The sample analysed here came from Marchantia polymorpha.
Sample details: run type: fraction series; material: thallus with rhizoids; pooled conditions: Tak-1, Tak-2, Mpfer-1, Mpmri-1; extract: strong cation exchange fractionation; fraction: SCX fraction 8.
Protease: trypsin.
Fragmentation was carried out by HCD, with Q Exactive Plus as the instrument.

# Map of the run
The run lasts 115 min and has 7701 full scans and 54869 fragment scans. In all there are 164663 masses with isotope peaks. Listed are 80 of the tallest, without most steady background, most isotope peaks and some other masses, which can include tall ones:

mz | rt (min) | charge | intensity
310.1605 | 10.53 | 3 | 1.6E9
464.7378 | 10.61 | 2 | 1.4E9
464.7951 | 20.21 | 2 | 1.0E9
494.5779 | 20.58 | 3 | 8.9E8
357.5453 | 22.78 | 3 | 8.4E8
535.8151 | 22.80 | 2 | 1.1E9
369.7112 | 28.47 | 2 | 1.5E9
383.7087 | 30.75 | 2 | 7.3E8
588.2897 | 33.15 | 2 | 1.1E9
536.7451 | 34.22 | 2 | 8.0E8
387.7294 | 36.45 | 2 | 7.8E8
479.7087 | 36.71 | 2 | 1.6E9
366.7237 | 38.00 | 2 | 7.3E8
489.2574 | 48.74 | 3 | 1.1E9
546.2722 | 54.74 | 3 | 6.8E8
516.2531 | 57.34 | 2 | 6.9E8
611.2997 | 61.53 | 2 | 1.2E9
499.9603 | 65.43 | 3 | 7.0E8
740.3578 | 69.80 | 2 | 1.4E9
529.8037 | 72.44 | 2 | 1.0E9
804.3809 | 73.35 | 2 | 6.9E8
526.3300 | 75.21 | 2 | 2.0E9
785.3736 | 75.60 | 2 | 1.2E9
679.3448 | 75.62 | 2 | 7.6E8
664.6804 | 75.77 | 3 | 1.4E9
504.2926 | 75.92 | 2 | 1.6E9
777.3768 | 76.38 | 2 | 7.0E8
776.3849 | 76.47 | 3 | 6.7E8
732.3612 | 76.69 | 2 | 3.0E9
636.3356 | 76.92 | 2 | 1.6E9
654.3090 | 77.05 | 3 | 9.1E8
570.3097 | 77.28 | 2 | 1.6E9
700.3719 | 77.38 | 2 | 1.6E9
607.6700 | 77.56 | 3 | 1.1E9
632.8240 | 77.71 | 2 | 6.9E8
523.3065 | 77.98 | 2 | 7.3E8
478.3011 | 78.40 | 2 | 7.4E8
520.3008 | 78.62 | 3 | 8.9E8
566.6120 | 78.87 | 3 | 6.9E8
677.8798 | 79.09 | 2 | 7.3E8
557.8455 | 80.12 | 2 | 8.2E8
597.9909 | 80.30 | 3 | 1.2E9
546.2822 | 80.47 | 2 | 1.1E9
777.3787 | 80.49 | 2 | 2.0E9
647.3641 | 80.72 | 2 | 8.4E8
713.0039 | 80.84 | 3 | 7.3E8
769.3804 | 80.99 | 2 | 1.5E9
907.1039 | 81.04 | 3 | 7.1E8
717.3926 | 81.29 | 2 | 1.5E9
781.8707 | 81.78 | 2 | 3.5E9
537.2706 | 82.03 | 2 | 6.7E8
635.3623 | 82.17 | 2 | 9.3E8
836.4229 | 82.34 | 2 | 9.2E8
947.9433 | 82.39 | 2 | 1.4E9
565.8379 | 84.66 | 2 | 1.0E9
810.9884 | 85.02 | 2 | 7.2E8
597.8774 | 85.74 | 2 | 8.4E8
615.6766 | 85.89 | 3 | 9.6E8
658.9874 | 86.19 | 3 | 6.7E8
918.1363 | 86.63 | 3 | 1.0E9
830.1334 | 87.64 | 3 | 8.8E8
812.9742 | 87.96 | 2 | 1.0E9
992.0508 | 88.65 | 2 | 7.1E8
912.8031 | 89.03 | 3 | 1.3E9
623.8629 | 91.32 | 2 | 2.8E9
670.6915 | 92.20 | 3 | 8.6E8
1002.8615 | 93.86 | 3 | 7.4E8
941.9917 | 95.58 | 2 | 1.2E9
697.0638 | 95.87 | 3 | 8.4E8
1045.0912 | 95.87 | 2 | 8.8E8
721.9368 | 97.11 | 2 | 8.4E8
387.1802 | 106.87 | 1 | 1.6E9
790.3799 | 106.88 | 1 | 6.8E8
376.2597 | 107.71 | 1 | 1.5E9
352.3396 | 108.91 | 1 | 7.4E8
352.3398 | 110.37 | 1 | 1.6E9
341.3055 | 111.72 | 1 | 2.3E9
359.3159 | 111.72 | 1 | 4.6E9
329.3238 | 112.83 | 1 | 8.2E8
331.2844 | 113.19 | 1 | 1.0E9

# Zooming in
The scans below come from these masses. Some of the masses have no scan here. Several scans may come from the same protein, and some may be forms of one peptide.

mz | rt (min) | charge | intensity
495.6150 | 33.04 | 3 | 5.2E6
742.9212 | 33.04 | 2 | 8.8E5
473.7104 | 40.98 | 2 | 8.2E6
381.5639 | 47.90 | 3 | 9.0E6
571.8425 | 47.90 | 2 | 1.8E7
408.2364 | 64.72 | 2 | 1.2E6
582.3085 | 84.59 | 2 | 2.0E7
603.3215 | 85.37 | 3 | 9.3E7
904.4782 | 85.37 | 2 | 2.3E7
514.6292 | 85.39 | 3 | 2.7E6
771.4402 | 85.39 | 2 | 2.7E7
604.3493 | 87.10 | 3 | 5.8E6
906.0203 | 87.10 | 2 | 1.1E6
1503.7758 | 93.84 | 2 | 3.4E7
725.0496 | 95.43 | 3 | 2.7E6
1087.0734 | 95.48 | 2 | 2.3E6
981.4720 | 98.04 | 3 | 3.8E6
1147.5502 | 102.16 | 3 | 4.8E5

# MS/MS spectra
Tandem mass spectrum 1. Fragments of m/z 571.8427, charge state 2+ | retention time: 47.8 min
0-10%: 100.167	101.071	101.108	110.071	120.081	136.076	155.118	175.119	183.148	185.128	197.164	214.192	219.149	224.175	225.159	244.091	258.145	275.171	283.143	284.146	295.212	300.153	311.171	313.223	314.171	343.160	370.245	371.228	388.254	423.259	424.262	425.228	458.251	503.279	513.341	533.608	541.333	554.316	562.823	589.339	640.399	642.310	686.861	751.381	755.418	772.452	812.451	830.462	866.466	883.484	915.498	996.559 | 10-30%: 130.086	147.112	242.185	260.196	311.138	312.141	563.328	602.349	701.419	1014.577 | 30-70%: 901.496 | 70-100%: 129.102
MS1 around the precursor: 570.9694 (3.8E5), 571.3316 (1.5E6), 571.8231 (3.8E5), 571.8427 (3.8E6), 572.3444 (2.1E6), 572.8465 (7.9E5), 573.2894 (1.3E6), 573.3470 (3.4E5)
Peak labels: y1 +K (147.112); y2 +I (260.196); y3 +Q (388.254); y4 +D (503.279); y5 +V (602.349); y6 +V (701.419); y7 +E (830.462); y8 +A (901.496); y9 +L (1014.577); b2 +KL (242.185); b3 +A (313.223); b5 +EV (541.333); b6 +V (640.399); b8 +DQ (883.484); b9 +I (996.559); y1-H2O (129.102); y1-NH3 (130.086); y3-H2O (370.245); y3-NH3 (371.228); y7-H2O (812.451); b2-H2O (224.175); b2-NH3 (225.159); b3-H2O (295.212); b8-NH3 (866.466); a1 (101.108); a2 (214.192); a5 (513.341); prec-NH3++ (563.328); internal-LA (185.128); internal-DQ (244.091); internal-AEV (300.153); internal-LAE (314.171); internal-VDQ (343.160); Q immonium (101.071)
Peptide matches: {"KLAEVVDQIK": "99%"}

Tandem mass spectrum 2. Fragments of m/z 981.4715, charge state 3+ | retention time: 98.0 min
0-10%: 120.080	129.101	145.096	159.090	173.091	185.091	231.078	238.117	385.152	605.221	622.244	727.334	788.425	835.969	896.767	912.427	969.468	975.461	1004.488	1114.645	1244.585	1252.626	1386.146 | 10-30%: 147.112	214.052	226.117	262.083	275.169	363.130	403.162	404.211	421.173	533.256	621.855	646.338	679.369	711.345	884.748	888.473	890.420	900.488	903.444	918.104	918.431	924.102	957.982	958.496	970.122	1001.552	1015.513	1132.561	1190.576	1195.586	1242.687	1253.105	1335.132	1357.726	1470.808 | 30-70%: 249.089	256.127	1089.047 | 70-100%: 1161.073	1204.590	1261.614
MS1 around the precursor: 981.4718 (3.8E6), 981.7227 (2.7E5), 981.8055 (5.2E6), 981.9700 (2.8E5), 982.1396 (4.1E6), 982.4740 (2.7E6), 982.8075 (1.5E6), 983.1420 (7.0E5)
Peak labels: y1 +K (147.112); y3 +GA (275.169); y4 +E (404.211); y5 +E (533.256); y6 +L (646.338); y8 +NK (888.473); y9 +I (1001.552); y10 +L (1114.645); y11 +Q (1242.687); y11++ (621.855); y12 +D (1357.726); y12++ (679.369); y13 +I (1470.808); y15++ +SI (835.969); y16++ +E (900.488); y18++ +DD (1015.513); y19++ +F (1089.047); y20++ +S (1132.561); y21++ +G (1161.073); y22++ +S (1204.590); y23++ +N (1261.614); y24++ +M[Oxidation] (1335.132); y24+++ (890.420); y25+++ +T (924.102); b2 +AT (173.091); b4 +TM[Oxidation] (421.173); b6 +NS (622.244); y1-H2O (129.101); y22-H2O++ (1195.586); y23-NH3++ (1253.105); b3-H2O (256.127); b4-H2O (403.162); b6-NH3 (605.221); a2 (145.096); prec-H2O+++ (975.461); internal-TM[Oxidation]-H2O (231.078); internal-TM[Oxidation] (249.089); internal-M[Oxidation]N (262.083); internal-TM[Oxidation]N (363.130); F immonium (120.080)
Peptide matches: {"ATTM[Oxidation]NSGSFDDESIIDQLINKLEEGAK": "99%"}

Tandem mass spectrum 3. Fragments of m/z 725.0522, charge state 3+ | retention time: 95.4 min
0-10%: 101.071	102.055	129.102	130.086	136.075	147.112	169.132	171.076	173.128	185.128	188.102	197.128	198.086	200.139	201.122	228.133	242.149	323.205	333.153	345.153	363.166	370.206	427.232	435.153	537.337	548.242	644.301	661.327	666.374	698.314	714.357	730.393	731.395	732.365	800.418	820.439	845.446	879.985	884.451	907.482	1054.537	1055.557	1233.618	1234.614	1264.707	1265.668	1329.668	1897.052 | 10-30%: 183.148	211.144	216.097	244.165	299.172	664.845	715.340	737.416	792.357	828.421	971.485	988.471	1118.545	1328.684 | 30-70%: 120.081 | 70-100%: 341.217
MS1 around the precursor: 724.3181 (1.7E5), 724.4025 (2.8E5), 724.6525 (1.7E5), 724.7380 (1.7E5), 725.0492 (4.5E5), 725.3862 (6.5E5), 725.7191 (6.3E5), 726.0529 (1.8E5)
Peak labels: y1 +K (147.112); y2 +P (244.165); y3 +P (341.217); y5 +PV (537.337); y6 +E (666.374); y7 +A (737.416); y8 +M[Oxidation] (884.451); y9 +S (971.485); y10 +F (1118.545); y12 +PL (1328.684); y12++ (664.845); b2 +NT (216.097); b3 +F (363.166); b5 +AN (548.242); b6 +L (661.327); b7 +A (732.365); b8 +L (845.446); y1-H2O (129.102); y1-NH3 (130.086); y3-H2O (323.205); y9-CH4SO (907.482); b2-H2O (198.086); b3-H2O (345.153); b6-NH3 (644.301); b7-H2O (714.357); b7-NH3 (715.340); b8-NH3 (828.421); a2 (188.102); internal-PV-CO (169.132); internal-LP-CO (183.148); internal-LA (185.128); internal-PV (197.128); internal-NL-CO (200.139); internal-LP (211.144); internal-NL (228.133); internal-ANL (299.172); internal-FAN (333.153); internal-ANLA (370.206); internal-SM[Oxidation]AE (435.153); E immonium (102.055); F immonium (120.081)
Peptide matches: {"NTFANLALPLFSM[Oxidation]AEPVPPK": "99%"}

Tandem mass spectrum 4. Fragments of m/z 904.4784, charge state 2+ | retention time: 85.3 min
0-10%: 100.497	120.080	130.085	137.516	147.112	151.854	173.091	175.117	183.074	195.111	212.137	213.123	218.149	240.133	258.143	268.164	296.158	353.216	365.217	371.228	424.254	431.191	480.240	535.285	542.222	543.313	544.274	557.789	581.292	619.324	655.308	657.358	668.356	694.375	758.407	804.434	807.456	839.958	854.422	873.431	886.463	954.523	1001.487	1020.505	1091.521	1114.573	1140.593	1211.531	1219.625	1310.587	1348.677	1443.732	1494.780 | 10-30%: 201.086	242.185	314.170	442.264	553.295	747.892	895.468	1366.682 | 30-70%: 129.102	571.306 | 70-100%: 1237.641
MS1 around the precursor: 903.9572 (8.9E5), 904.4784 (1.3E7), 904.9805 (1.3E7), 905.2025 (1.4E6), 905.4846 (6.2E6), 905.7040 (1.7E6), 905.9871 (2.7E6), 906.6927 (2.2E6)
Peak labels: y1 +K (147.112); y2 +A (218.149); y3 +F (365.217); y4 +D (480.240); y5 +T (581.292); y6 +L (694.375); y7 +L (807.456); y8 +F (954.523); y10 +GE (1140.593); y11 +P (1237.641); y11++ (619.324); y12 +E (1366.682); y13 +K (1494.780); y13++ (747.892); y14++ +L (804.434); y15++ +A (839.958); b2 +EA (201.086); b3 +L (314.170); b4 +K (442.264); b5 +E (571.306); b6 +P (668.356); b8 +GE (854.422); b9 +F (1001.487); b10 +L (1114.573); b10++ (557.789); b13 +LTD (1443.732); y1-H2O (129.102); y1-NH3 (130.085); y11-H2O (1219.625); y12-H2O (1348.677); b2-H2O (183.074); b3-H2O (296.158); b4-H2O (424.254); b5-H2O (553.295); a2 (173.091); a5 (543.313); prec-H2O++ (895.468); internal-KE-H2O (240.133); internal-LK (242.185); internal-KE (258.143); internal-LKE-H2O (353.216); internal-LKE (371.228); internal-PGEF (431.191); internal-PGEFL (544.274); internal-PGEFLL (657.358); F immonium (120.080)
Peptide matches: {"EALKEPGEFLLTDFAK": "99%"}

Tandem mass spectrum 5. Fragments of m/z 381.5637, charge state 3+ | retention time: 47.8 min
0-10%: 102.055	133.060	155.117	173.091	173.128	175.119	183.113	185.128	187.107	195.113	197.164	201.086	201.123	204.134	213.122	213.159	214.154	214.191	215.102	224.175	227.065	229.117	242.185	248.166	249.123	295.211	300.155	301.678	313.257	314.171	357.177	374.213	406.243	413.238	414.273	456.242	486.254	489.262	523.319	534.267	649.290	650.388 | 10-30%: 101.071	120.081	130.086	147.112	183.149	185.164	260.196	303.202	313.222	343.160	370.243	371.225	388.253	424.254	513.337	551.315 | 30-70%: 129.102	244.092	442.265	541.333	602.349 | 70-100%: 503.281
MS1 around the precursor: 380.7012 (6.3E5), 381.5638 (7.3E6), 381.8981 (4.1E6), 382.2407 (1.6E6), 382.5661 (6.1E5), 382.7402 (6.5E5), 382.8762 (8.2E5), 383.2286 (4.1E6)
Same neutral mass as scan 1, at another charge and at about the same time. Shared peaks include scan 1's b2, b3, b5, y1, y2, y3, y4 and y5.
Peak labels: y1 +K (147.112); y2 +I (260.196); y3 +Q (388.253); y4 +D (503.281); y5 +V (602.349); y5++ (301.678); b2 +KL (242.185); b3 +A (313.222); b4 +E (442.265); b5 +V (541.333); y1-H2O (129.102); y1-NH3 (130.086); y3-H2O (370.243); y3-NH3 (371.225); y4-NH3 (486.254); b2-H2O (224.175); b3-H2O (295.211); b4-H2O (424.254); b4-NH3++ (213.122); b5-H2O (523.319); a2 (214.191); a4 (414.273); a5 (513.337); internal-AE-CO (173.091); internal-LA (185.128); internal-VD-CO (187.107); internal-AE (201.086); internal-EV-CO (201.123); internal-VD (215.102); internal-EV (229.117); internal-DQ (244.092); internal-AEV (300.155); internal-LAE (314.171); internal-VDQ (343.160); internal-DQI (357.177); internal-LAEV (413.238); internal-VDQI (456.242); Q immonium (101.071); E immonium (102.055)
Peptide matches: {"KLAEVVDQIK": "99%"}

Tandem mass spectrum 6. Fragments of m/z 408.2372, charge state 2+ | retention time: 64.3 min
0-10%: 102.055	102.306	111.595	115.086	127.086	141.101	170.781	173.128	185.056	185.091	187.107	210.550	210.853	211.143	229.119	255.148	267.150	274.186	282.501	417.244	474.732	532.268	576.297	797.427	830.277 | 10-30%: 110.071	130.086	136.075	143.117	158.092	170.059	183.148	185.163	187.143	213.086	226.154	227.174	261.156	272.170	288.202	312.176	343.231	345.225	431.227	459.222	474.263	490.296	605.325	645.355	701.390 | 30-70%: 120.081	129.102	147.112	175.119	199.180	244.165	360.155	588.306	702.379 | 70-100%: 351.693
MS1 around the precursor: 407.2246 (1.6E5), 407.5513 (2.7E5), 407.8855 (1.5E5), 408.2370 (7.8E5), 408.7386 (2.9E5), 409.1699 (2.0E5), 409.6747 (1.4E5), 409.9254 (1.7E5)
Peak labels: y1 +K (147.112); y2 +P (244.165); y3 +V (343.231); y4 +F (490.296); y5 +D (605.325); y6 +P (702.379); y6++ (351.693); b2 +LP (211.143); y1-H2O (129.102); y1-NH3 (130.086); y2-H2O (226.154); y5-NH3 (588.306); a2 (183.148); internal-PDF (360.155); internal-PDFV (459.222); F immonium (120.081)
Peptide matches: {"LPDFVPK": "99%"}

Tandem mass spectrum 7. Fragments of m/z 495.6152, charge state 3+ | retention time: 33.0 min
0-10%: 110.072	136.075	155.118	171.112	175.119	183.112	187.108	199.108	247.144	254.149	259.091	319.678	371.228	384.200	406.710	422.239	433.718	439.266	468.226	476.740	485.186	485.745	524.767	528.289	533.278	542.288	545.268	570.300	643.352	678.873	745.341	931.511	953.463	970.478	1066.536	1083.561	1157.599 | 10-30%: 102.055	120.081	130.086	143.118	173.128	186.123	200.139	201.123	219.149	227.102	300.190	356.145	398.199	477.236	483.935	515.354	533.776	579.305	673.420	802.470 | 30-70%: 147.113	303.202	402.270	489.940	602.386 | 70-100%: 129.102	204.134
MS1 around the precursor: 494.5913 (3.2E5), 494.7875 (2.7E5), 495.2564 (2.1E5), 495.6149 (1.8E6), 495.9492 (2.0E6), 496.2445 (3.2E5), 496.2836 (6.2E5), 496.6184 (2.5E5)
Peak labels: y1 +K (147.113); y2 +G (204.134); y3 +V (303.202); y4 +V (402.270); y5 +L (515.354); y6 +S (602.386); y7 +A (673.420); y8 +E (802.470); y9 +E (931.511); y11 +PE (1157.599); y11++ (579.305); y12++ +K (643.352); y13++ +A (678.873); b2 +KA (200.139); b7++ (406.710); b9 +AS (970.478); b9++ (485.745); b10 +L (1083.561); b10++ (542.288); y1-H2O (129.102); y1-NH3 (130.086); y2-H2O (186.123); y2-NH3 (187.108); y11-H2O++ (570.300); b2-NH3 (183.112); b7-NH3++ (398.199); b8-NH3++ (433.718); b9-NH3 (953.463); b9-H2O++ (476.740); b9-NH3++ (477.236); b10-NH3 (1066.536); b10-H2O++ (533.278); b10-NH3++ (533.776); prec-NH3+++ (489.940); internal-SL-CO (173.128); internal-PE-CO (199.108); internal-SL (201.123); internal-PE (227.102); internal-EE (259.091); internal-SLV (300.190); internal-PEE (356.145); internal-ASLV (371.228); internal-PEEE (485.186); E immonium (102.055)
Peptide matches: {"KAKPEEEASLVVGK": "99%"}

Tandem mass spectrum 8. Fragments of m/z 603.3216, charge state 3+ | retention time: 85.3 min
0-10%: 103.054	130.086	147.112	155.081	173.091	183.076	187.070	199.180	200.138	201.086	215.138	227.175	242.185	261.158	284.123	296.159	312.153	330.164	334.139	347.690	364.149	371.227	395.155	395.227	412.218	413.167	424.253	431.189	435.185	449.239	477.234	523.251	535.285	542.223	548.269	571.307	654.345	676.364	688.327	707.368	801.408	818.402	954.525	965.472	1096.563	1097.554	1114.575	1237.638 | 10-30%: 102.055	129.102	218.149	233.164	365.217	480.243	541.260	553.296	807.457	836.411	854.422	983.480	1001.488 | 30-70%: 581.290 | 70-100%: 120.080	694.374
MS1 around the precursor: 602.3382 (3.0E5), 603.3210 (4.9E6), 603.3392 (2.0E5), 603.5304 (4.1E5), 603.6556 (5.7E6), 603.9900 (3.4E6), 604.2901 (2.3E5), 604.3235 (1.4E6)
The same neutral mass as scan 4, in a different charge state and at about the same time. Recurring here: that scan's y2, y3, y4, y5, y6, y7, y8 and y11.
Peak labels: y1 +K (147.112); y2 +A (218.149); y3 +F (365.217); y4 +D (480.243); y5 +T (581.290); y6 +L (694.374); y6++ (347.690); y7 +L (807.457); y8 +F (954.525); y11 +PGE (1237.638); b2 +EA (201.086); b5 +LKE (571.307); b8 +PGE (854.422); b9 +F (1001.488); b10 +L (1114.575); y1-H2O (129.102); y1-NH3 (130.086); y2-H2O (200.138); y6-H2O (676.364); y7-H2O++ (395.227); b2-H2O (183.076); b3-H2O (296.159); b4-H2O (424.253); b5-H2O (553.296); b7-H2O (707.368); b8-H2O (836.411); b9-H2O (983.480); b10-H2O (1096.563); b10-NH3 (1097.554); a1 (102.055); a2 (173.091); internal-PG (155.081); internal-GE (187.070); internal-LL-CO (199.180); internal-LT (215.138); internal-LL (227.175); internal-FL-CO (233.164); internal-LK (242.185); internal-FL (261.158); internal-EPG (284.123); internal-LTD-H2O (312.153); internal-LTD (330.164); internal-GEF (334.139); internal-TDF (364.149); internal-LKE (371.227); internal-KEPG (412.218); internal-EPGE (413.167); internal-PGEF (431.189); internal-TDFA (435.185); internal-LTDF (477.234); F immonium (120.080)
Peptide matches: {"EALKEPGEFLLTDFAK": "99%"}

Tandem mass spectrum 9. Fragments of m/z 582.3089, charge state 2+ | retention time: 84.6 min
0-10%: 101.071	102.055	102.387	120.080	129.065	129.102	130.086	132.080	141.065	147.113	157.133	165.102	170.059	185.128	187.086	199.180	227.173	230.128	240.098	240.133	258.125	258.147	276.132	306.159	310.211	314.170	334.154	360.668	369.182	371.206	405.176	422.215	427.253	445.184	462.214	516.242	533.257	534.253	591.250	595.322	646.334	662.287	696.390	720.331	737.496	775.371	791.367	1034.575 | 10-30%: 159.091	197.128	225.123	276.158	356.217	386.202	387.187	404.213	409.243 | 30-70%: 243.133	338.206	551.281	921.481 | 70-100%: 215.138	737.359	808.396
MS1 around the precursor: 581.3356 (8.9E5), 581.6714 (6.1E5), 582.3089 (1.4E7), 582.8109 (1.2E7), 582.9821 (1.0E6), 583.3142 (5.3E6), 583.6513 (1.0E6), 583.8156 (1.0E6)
Peak labels: y1 +K (147.113); y2 +E (276.158); y3 +Q (404.213); y4 +F (551.281); y5 +W (737.359); y5++ (369.182); y6 +A (808.396); y7 +L (921.481); b2 +EL (243.133); b3 +L (356.217); b4 +A (427.253); y1-H2O (129.102); y1-NH3 (130.086); y2-H2O (258.147); y3-H2O (386.202); y3-NH3 (387.187); y4-NH3 (534.253); y5-NH3 (720.331); y5-NH3++ (360.668); y6-NH3 (791.367); b2-H2O (225.123); b3-H2O (338.206); b4-H2O (409.243); b5-H2O (595.322); a1 (102.055); a2 (215.138); internal-LA-CO (157.133); internal-LA (185.128); internal-LL-CO (199.180); internal-LL (227.173); internal-AW-CO (230.128); internal-AW (258.125); internal-FQ (276.132); internal-WF-CO (306.159); internal-WF (334.154); internal-LAW (371.206); internal-FQE (405.176); internal-WFQ (462.214); Q immonium (101.071); F immonium (120.080); W immonium (159.091)
Peptide matches: {"ELLAWFQEK": "99%"}

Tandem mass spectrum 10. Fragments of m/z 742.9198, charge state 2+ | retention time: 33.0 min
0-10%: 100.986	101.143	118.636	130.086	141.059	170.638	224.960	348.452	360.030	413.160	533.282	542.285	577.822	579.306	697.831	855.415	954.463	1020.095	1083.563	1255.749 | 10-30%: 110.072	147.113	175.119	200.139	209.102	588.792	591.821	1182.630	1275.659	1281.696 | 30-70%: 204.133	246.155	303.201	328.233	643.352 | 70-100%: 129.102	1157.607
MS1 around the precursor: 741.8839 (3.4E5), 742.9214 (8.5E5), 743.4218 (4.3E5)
Same neutral mass as scan 7, at another charge and at about the same time. Recurring here: scan 7's b10, b10++, y1, y2, y3, y11, y11++ and y12++.
Peak labels: y1 +K (147.113); y2 +G (204.133); y3 +V (303.201); y11 (1157.607); y11++ (579.306); y12++ +K (643.352); b2 +KA (200.139); b3 +K (328.233); b10 (1083.563); b10++ (542.285); b11 +V (1182.630); b11++ (591.821); b12 +V (1281.696); y1-H2O (129.102); y1-NH3 (130.086); b10-H2O++ (533.282)
Peptide matches: {"KAKPEEEASLVVGK": "90%"}

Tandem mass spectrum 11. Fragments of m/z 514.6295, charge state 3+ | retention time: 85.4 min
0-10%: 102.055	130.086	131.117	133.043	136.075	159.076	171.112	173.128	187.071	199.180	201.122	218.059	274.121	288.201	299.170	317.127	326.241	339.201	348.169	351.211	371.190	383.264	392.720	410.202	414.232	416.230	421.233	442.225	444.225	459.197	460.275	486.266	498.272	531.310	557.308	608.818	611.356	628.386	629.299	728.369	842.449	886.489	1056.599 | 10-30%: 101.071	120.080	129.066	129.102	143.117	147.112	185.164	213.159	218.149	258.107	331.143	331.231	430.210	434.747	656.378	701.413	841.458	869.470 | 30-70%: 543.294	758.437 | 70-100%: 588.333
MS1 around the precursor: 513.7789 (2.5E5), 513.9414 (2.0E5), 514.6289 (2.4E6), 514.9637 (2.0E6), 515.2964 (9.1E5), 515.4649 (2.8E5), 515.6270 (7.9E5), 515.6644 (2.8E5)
Peak labels: y1 +K (147.112); y2 +A (218.149); y3 +I (331.231); y4 +E (460.275); y5 +A (531.310); y6 +G (588.333); y7 +L (701.413); y7++ (351.211); y8 +G (758.437); y9 +Q (886.489); y11 +GL (1056.599); y12++ +C[Carbamidomethyl] (608.818); b2 +VL (213.159); b3 +I (326.241); b4 +C[Carbamidomethyl] (486.266); b5 +G (543.294); b6 +L (656.378); b8 +QG (841.458); y1-H2O (129.102); y1-NH3 (130.086); y2-NH3 (201.122); y9-NH3 (869.470); y9-H2O++ (434.747); a2 (185.164); a6 (628.386); internal-GA (129.066); internal-GL-CO (143.117); internal-GL (171.112); internal-C[Carbamidomethyl]G (218.059); internal-GAE (258.107); internal-IC[Carbamidomethyl] (274.121); internal-GLQ (299.170); internal-IC[Carbamidomethyl]G (331.143); internal-LGAE (371.190); internal-LIC[Carbamidomethyl]G (444.225); internal-C[Carbamidomethyl]GLQ (459.197); Q immonium (101.071); E immonium (102.055); C(cam) immonium (133.043)
Peptide matches: {"VLIC[Carbamidomethyl]GLQGLGAEIAK": "99%"}

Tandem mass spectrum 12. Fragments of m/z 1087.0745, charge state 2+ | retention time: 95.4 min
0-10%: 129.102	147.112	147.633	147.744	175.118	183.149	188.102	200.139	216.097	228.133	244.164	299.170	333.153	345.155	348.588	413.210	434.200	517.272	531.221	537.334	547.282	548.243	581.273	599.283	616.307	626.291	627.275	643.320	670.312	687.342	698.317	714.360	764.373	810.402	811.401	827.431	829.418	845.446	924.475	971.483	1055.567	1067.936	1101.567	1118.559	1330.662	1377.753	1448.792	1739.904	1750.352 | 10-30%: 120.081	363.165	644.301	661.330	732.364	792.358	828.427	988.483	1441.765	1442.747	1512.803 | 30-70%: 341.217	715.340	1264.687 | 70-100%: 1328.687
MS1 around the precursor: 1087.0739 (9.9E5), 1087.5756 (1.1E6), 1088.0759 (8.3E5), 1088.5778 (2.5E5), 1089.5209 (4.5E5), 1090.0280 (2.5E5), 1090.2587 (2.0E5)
Same neutral mass as scan 3, in a different charge state and at about the same time. The peaks in common include that scan's b8, y1, y2, y3, y5, y9, y10 and y12.
Peak labels: y1 +K (147.112); y2 +P (244.164); y3 +P (341.217); y5 +PV (537.334); y9 (971.483); y10 +F (1118.559); y12 +PL (1328.687); y13 +L (1441.765); y14 +A (1512.803); b2 +NT (216.097); b3 +F (363.165); b4 +A (434.200); b5 +N (548.243); b6 +L (661.330); b7 +A (732.364); b8 +L (845.446); y1-H2O (129.102); y12-CH4SO (1264.687); b3-H2O (345.155); b5-NH3 (531.221); b6-H2O (643.320); b6-NH3 (644.301); b7-H2O (714.360); b7-NH3 (715.340); b8-H2O (827.431); b8-NH3 (828.427); a2 (188.102); internal-NL-CO (200.139); internal-NL (228.133); internal-ANL (299.170); internal-FAN (333.153); F immonium (120.081)
Peptide matches: {"NTFANLALPLFSM[Oxidation]AEPVPPK": "99%"}

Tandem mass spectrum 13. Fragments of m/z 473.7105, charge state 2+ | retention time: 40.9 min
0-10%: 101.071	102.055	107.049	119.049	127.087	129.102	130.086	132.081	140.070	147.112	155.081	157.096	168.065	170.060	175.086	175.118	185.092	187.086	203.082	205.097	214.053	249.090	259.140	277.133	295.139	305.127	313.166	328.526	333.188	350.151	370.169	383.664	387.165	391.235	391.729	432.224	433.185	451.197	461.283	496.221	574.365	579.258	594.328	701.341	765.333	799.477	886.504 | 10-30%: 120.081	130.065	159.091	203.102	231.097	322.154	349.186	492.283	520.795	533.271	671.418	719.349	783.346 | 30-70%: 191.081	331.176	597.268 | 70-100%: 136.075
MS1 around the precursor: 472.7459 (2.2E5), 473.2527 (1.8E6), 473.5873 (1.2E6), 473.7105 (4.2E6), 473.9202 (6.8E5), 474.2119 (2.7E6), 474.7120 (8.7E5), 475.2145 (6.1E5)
Peak labels: none
Peptide matches: unassigned
Some peaks fit a peptide that may have been co-isolated: TEFGPSQPLKGTR, 3+, precursor 473.25. Ions: y1 (175.118); b2 (231.097); y3 (333.188); y4 (461.283); y5 (574.365); y6 (671.418); y7 (799.477)

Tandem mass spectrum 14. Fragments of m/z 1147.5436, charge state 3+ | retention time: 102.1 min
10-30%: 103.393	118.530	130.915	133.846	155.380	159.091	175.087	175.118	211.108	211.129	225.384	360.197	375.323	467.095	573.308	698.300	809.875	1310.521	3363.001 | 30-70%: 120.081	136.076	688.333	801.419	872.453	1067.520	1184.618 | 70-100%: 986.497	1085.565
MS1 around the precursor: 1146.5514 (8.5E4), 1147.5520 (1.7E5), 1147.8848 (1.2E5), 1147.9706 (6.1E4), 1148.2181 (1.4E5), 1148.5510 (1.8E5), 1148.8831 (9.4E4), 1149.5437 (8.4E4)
Peak labels: y1 +R (175.118); y3 +NA (360.197); y5 +NV (573.308); y6 +D (688.333); y7 +L (801.419); y8 +A (872.453); y9 +N (986.497); y10 +V (1085.565); F immonium (120.081); W immonium (159.091)
Peptide matches: {"VSSETETVFDDQFWEN[Deamidated]LDLVVNALDNVNAR": "70%", "VSSETETVFDDQ[Deamidated]FWENLDLVVNALDNVNAR": "10%", "VSSETETVFDDQFWENLDLVVNALDNVNAR picked at isotope +1": "10%"}
Either deamidation, or the instrument picked a heavier isotope.

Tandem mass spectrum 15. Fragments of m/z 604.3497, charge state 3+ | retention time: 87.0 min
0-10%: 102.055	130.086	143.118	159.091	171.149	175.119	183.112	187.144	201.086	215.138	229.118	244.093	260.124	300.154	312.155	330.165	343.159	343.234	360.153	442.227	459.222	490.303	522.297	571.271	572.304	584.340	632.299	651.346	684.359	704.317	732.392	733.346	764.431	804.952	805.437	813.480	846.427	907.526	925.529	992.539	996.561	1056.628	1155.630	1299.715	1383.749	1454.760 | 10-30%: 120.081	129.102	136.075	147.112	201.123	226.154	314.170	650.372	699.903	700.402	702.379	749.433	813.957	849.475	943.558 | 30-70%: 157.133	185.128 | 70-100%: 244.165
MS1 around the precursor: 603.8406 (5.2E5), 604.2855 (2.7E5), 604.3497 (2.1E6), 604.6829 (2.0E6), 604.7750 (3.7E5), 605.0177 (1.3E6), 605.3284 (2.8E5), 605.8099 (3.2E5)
Against scan 6, the neutral mass is about 995.57 Da heavier. Shared peaks include that scan's y1, y2, y3, y4 and y6. Moved by the same mass, divided by the ion's charge: that scan's y6++ to 849.475 (y15++ here).
Peak labels: y1 +K (147.112); y2 +P (244.165); y3 +V (343.234); y4 +F (490.303); y6 +PD (702.379); y8 +KL (943.558); y9 +I (1056.628); y11 +DQ (1299.715); y11++ (650.372); y12++ +V (699.903); y13++ +V (749.433); y14++ +E (813.957); y15++ +A (849.475); b2 +LA (185.128); b3 +E (314.170); b9 (996.561); y1-H2O (129.102); y1-NH3 (130.086); y2-H2O (226.154); y6-H2O (684.359); y10-NH3++ (584.340); y14-H2O++ (804.952); y14-NH3++ (805.437); a2 (157.133); internal-AE (201.086); internal-EV-CO (201.123); internal-EV (229.118); internal-DQ (244.093); internal-AEV (300.154); internal-VDQ (343.159); internal-PDF (360.153); internal-VVDQ (442.227); internal-PDFV (459.222); E immonium (102.055); F immonium (120.081); y12++ M+1 (700.402)
Peptide matches: {"LAEVVDQIKLPDFVPK": "99%"}

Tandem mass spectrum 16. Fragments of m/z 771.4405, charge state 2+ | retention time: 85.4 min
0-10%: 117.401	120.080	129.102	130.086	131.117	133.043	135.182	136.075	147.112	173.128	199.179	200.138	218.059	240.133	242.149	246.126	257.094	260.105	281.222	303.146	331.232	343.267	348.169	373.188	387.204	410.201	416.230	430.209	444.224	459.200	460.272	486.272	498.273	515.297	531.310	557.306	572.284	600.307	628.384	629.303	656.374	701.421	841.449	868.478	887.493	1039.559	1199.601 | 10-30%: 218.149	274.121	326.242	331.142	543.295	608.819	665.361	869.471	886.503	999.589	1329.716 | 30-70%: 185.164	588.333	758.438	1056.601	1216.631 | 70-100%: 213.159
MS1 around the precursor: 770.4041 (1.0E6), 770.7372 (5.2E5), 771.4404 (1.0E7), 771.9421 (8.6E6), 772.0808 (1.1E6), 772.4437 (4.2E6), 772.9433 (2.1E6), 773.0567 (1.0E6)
Same neutral mass as scan 11, at another charge and at about the same time. The peaks in common include that scan's y4, y5, y6, y7, y8, y9, y11 and y12++.
Peak labels: y1 +K (147.112); y2 +A (218.149); y3 +I (331.232); y4 +E (460.272); y5 +A (531.310); y6 +G (588.333); y7 +L (701.421); y8 +G (758.438); y9 +Q (886.503); y10 +L (999.589); y11 +G (1056.601); y12 +C[Carbamidomethyl] (1216.631); y12++ (608.819); y13 +I (1329.716); y13++ (665.361); b2 +VL (213.159); b3 +I (326.242); b4 +C[Carbamidomethyl] (486.272); b5 +G (543.295); b6 +L (656.374); b8 +QG (841.449); y1-H2O (129.102); y1-NH3 (130.086); y2-H2O (200.138); y9-H2O (868.478); y9-NH3 (869.471); y12-NH3 (1199.601); y12-NH3++ (600.307); a2 (185.164); a5 (515.297); a6 (628.384); internal-C[Carbamidomethyl]G (218.059); internal-LQ (242.149); internal-IC[Carbamidomethyl]-CO (246.126); internal-IC[Carbamidomethyl] (274.121); internal-IC[Carbamidomethyl]G (331.142); internal-LIC[Carbamidomethyl] (387.204); internal-LIC[Carbamidomethyl]G (444.224); internal-C[Carbamidomethyl]GLQ (459.200); C(cam) immonium (133.043)
Peptide matches: {"VLIC[Carbamidomethyl]GLQGLGAEIAK": "99%"}

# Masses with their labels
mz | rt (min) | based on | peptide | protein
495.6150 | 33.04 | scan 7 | KAKPEEEASLVVGK | E1 ubiquitin-activating enzyme (A0A176VKI0)
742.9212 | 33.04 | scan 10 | KAKPEEEASLVVGK | E1 ubiquitin-activating enzyme (A0A176VKI0)
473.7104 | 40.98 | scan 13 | not assigned | -
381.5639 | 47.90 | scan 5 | KLAEVVDQIK | E1 ubiquitin-activating enzyme (A0A176VKI0)
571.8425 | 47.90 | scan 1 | KLAEVVDQIK | E1 ubiquitin-activating enzyme (A0A176VKI0)
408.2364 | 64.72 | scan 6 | LPDFVPK | E1 ubiquitin-activating enzyme (A0A176VKI0)
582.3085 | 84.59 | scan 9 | ELLAWFQEK | E1 ubiquitin-activating enzyme (A0A176VKI0)
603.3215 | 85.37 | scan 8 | EALKEPGEFLLTDFAK | E1 ubiquitin-activating enzyme (A0A176VKI0)
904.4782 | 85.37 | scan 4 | EALKEPGEFLLTDFAK | E1 ubiquitin-activating enzyme (A0A176VKI0)
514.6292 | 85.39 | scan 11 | VLIC[Carbamidomethyl]GLQGLGAEIAK | E1 ubiquitin-activating enzyme (A0A176VKI0)
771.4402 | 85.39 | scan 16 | VLIC[Carbamidomethyl]GLQGLGAEIAK | E1 ubiquitin-activating enzyme (A0A176VKI0)
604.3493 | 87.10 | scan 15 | LAEVVDQIKLPDFVPK | E1 ubiquitin-activating enzyme (A0A176VKI0)
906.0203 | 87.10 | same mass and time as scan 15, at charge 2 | LAEVVDQIKLPDFVPK | E1 ubiquitin-activating enzyme (A0A176VKI0)
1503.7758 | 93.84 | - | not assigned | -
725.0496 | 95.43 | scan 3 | NTFANLALPLFSM[Oxidation]AEPVPPK | E1 ubiquitin-activating enzyme (A0A176VKI0)
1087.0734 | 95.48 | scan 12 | NTFANLALPLFSM[Oxidation]AEPVPPK | E1 ubiquitin-activating enzyme (A0A176VKI0)
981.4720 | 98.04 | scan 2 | ATTM[Oxidation]NSGSFDDESIIDQLINKLEEGAK | E1 ubiquitin-activating enzyme (A0A176VKI0)
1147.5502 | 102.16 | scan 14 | VSSETETVFDDQFWEN[Deamidated]LDLVVNALDNVNAR (uncertain) | E1 ubiquitin-activating enzyme (A0A176VKI0)

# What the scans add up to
- Scans 1, 2, 3, 4, 5, 6, 7, 8, 9, 10, 11, 12, 14, 15 and 16: 10 peptides of E1 ubiquitin-activating enzyme (AXG93_421s1070, A0A176VKI0). These scans cover residues 19-32, 74-88, 310-325, 552-581, 790-806, 817-843, 930-949 and 974-982 of its 1055 residues.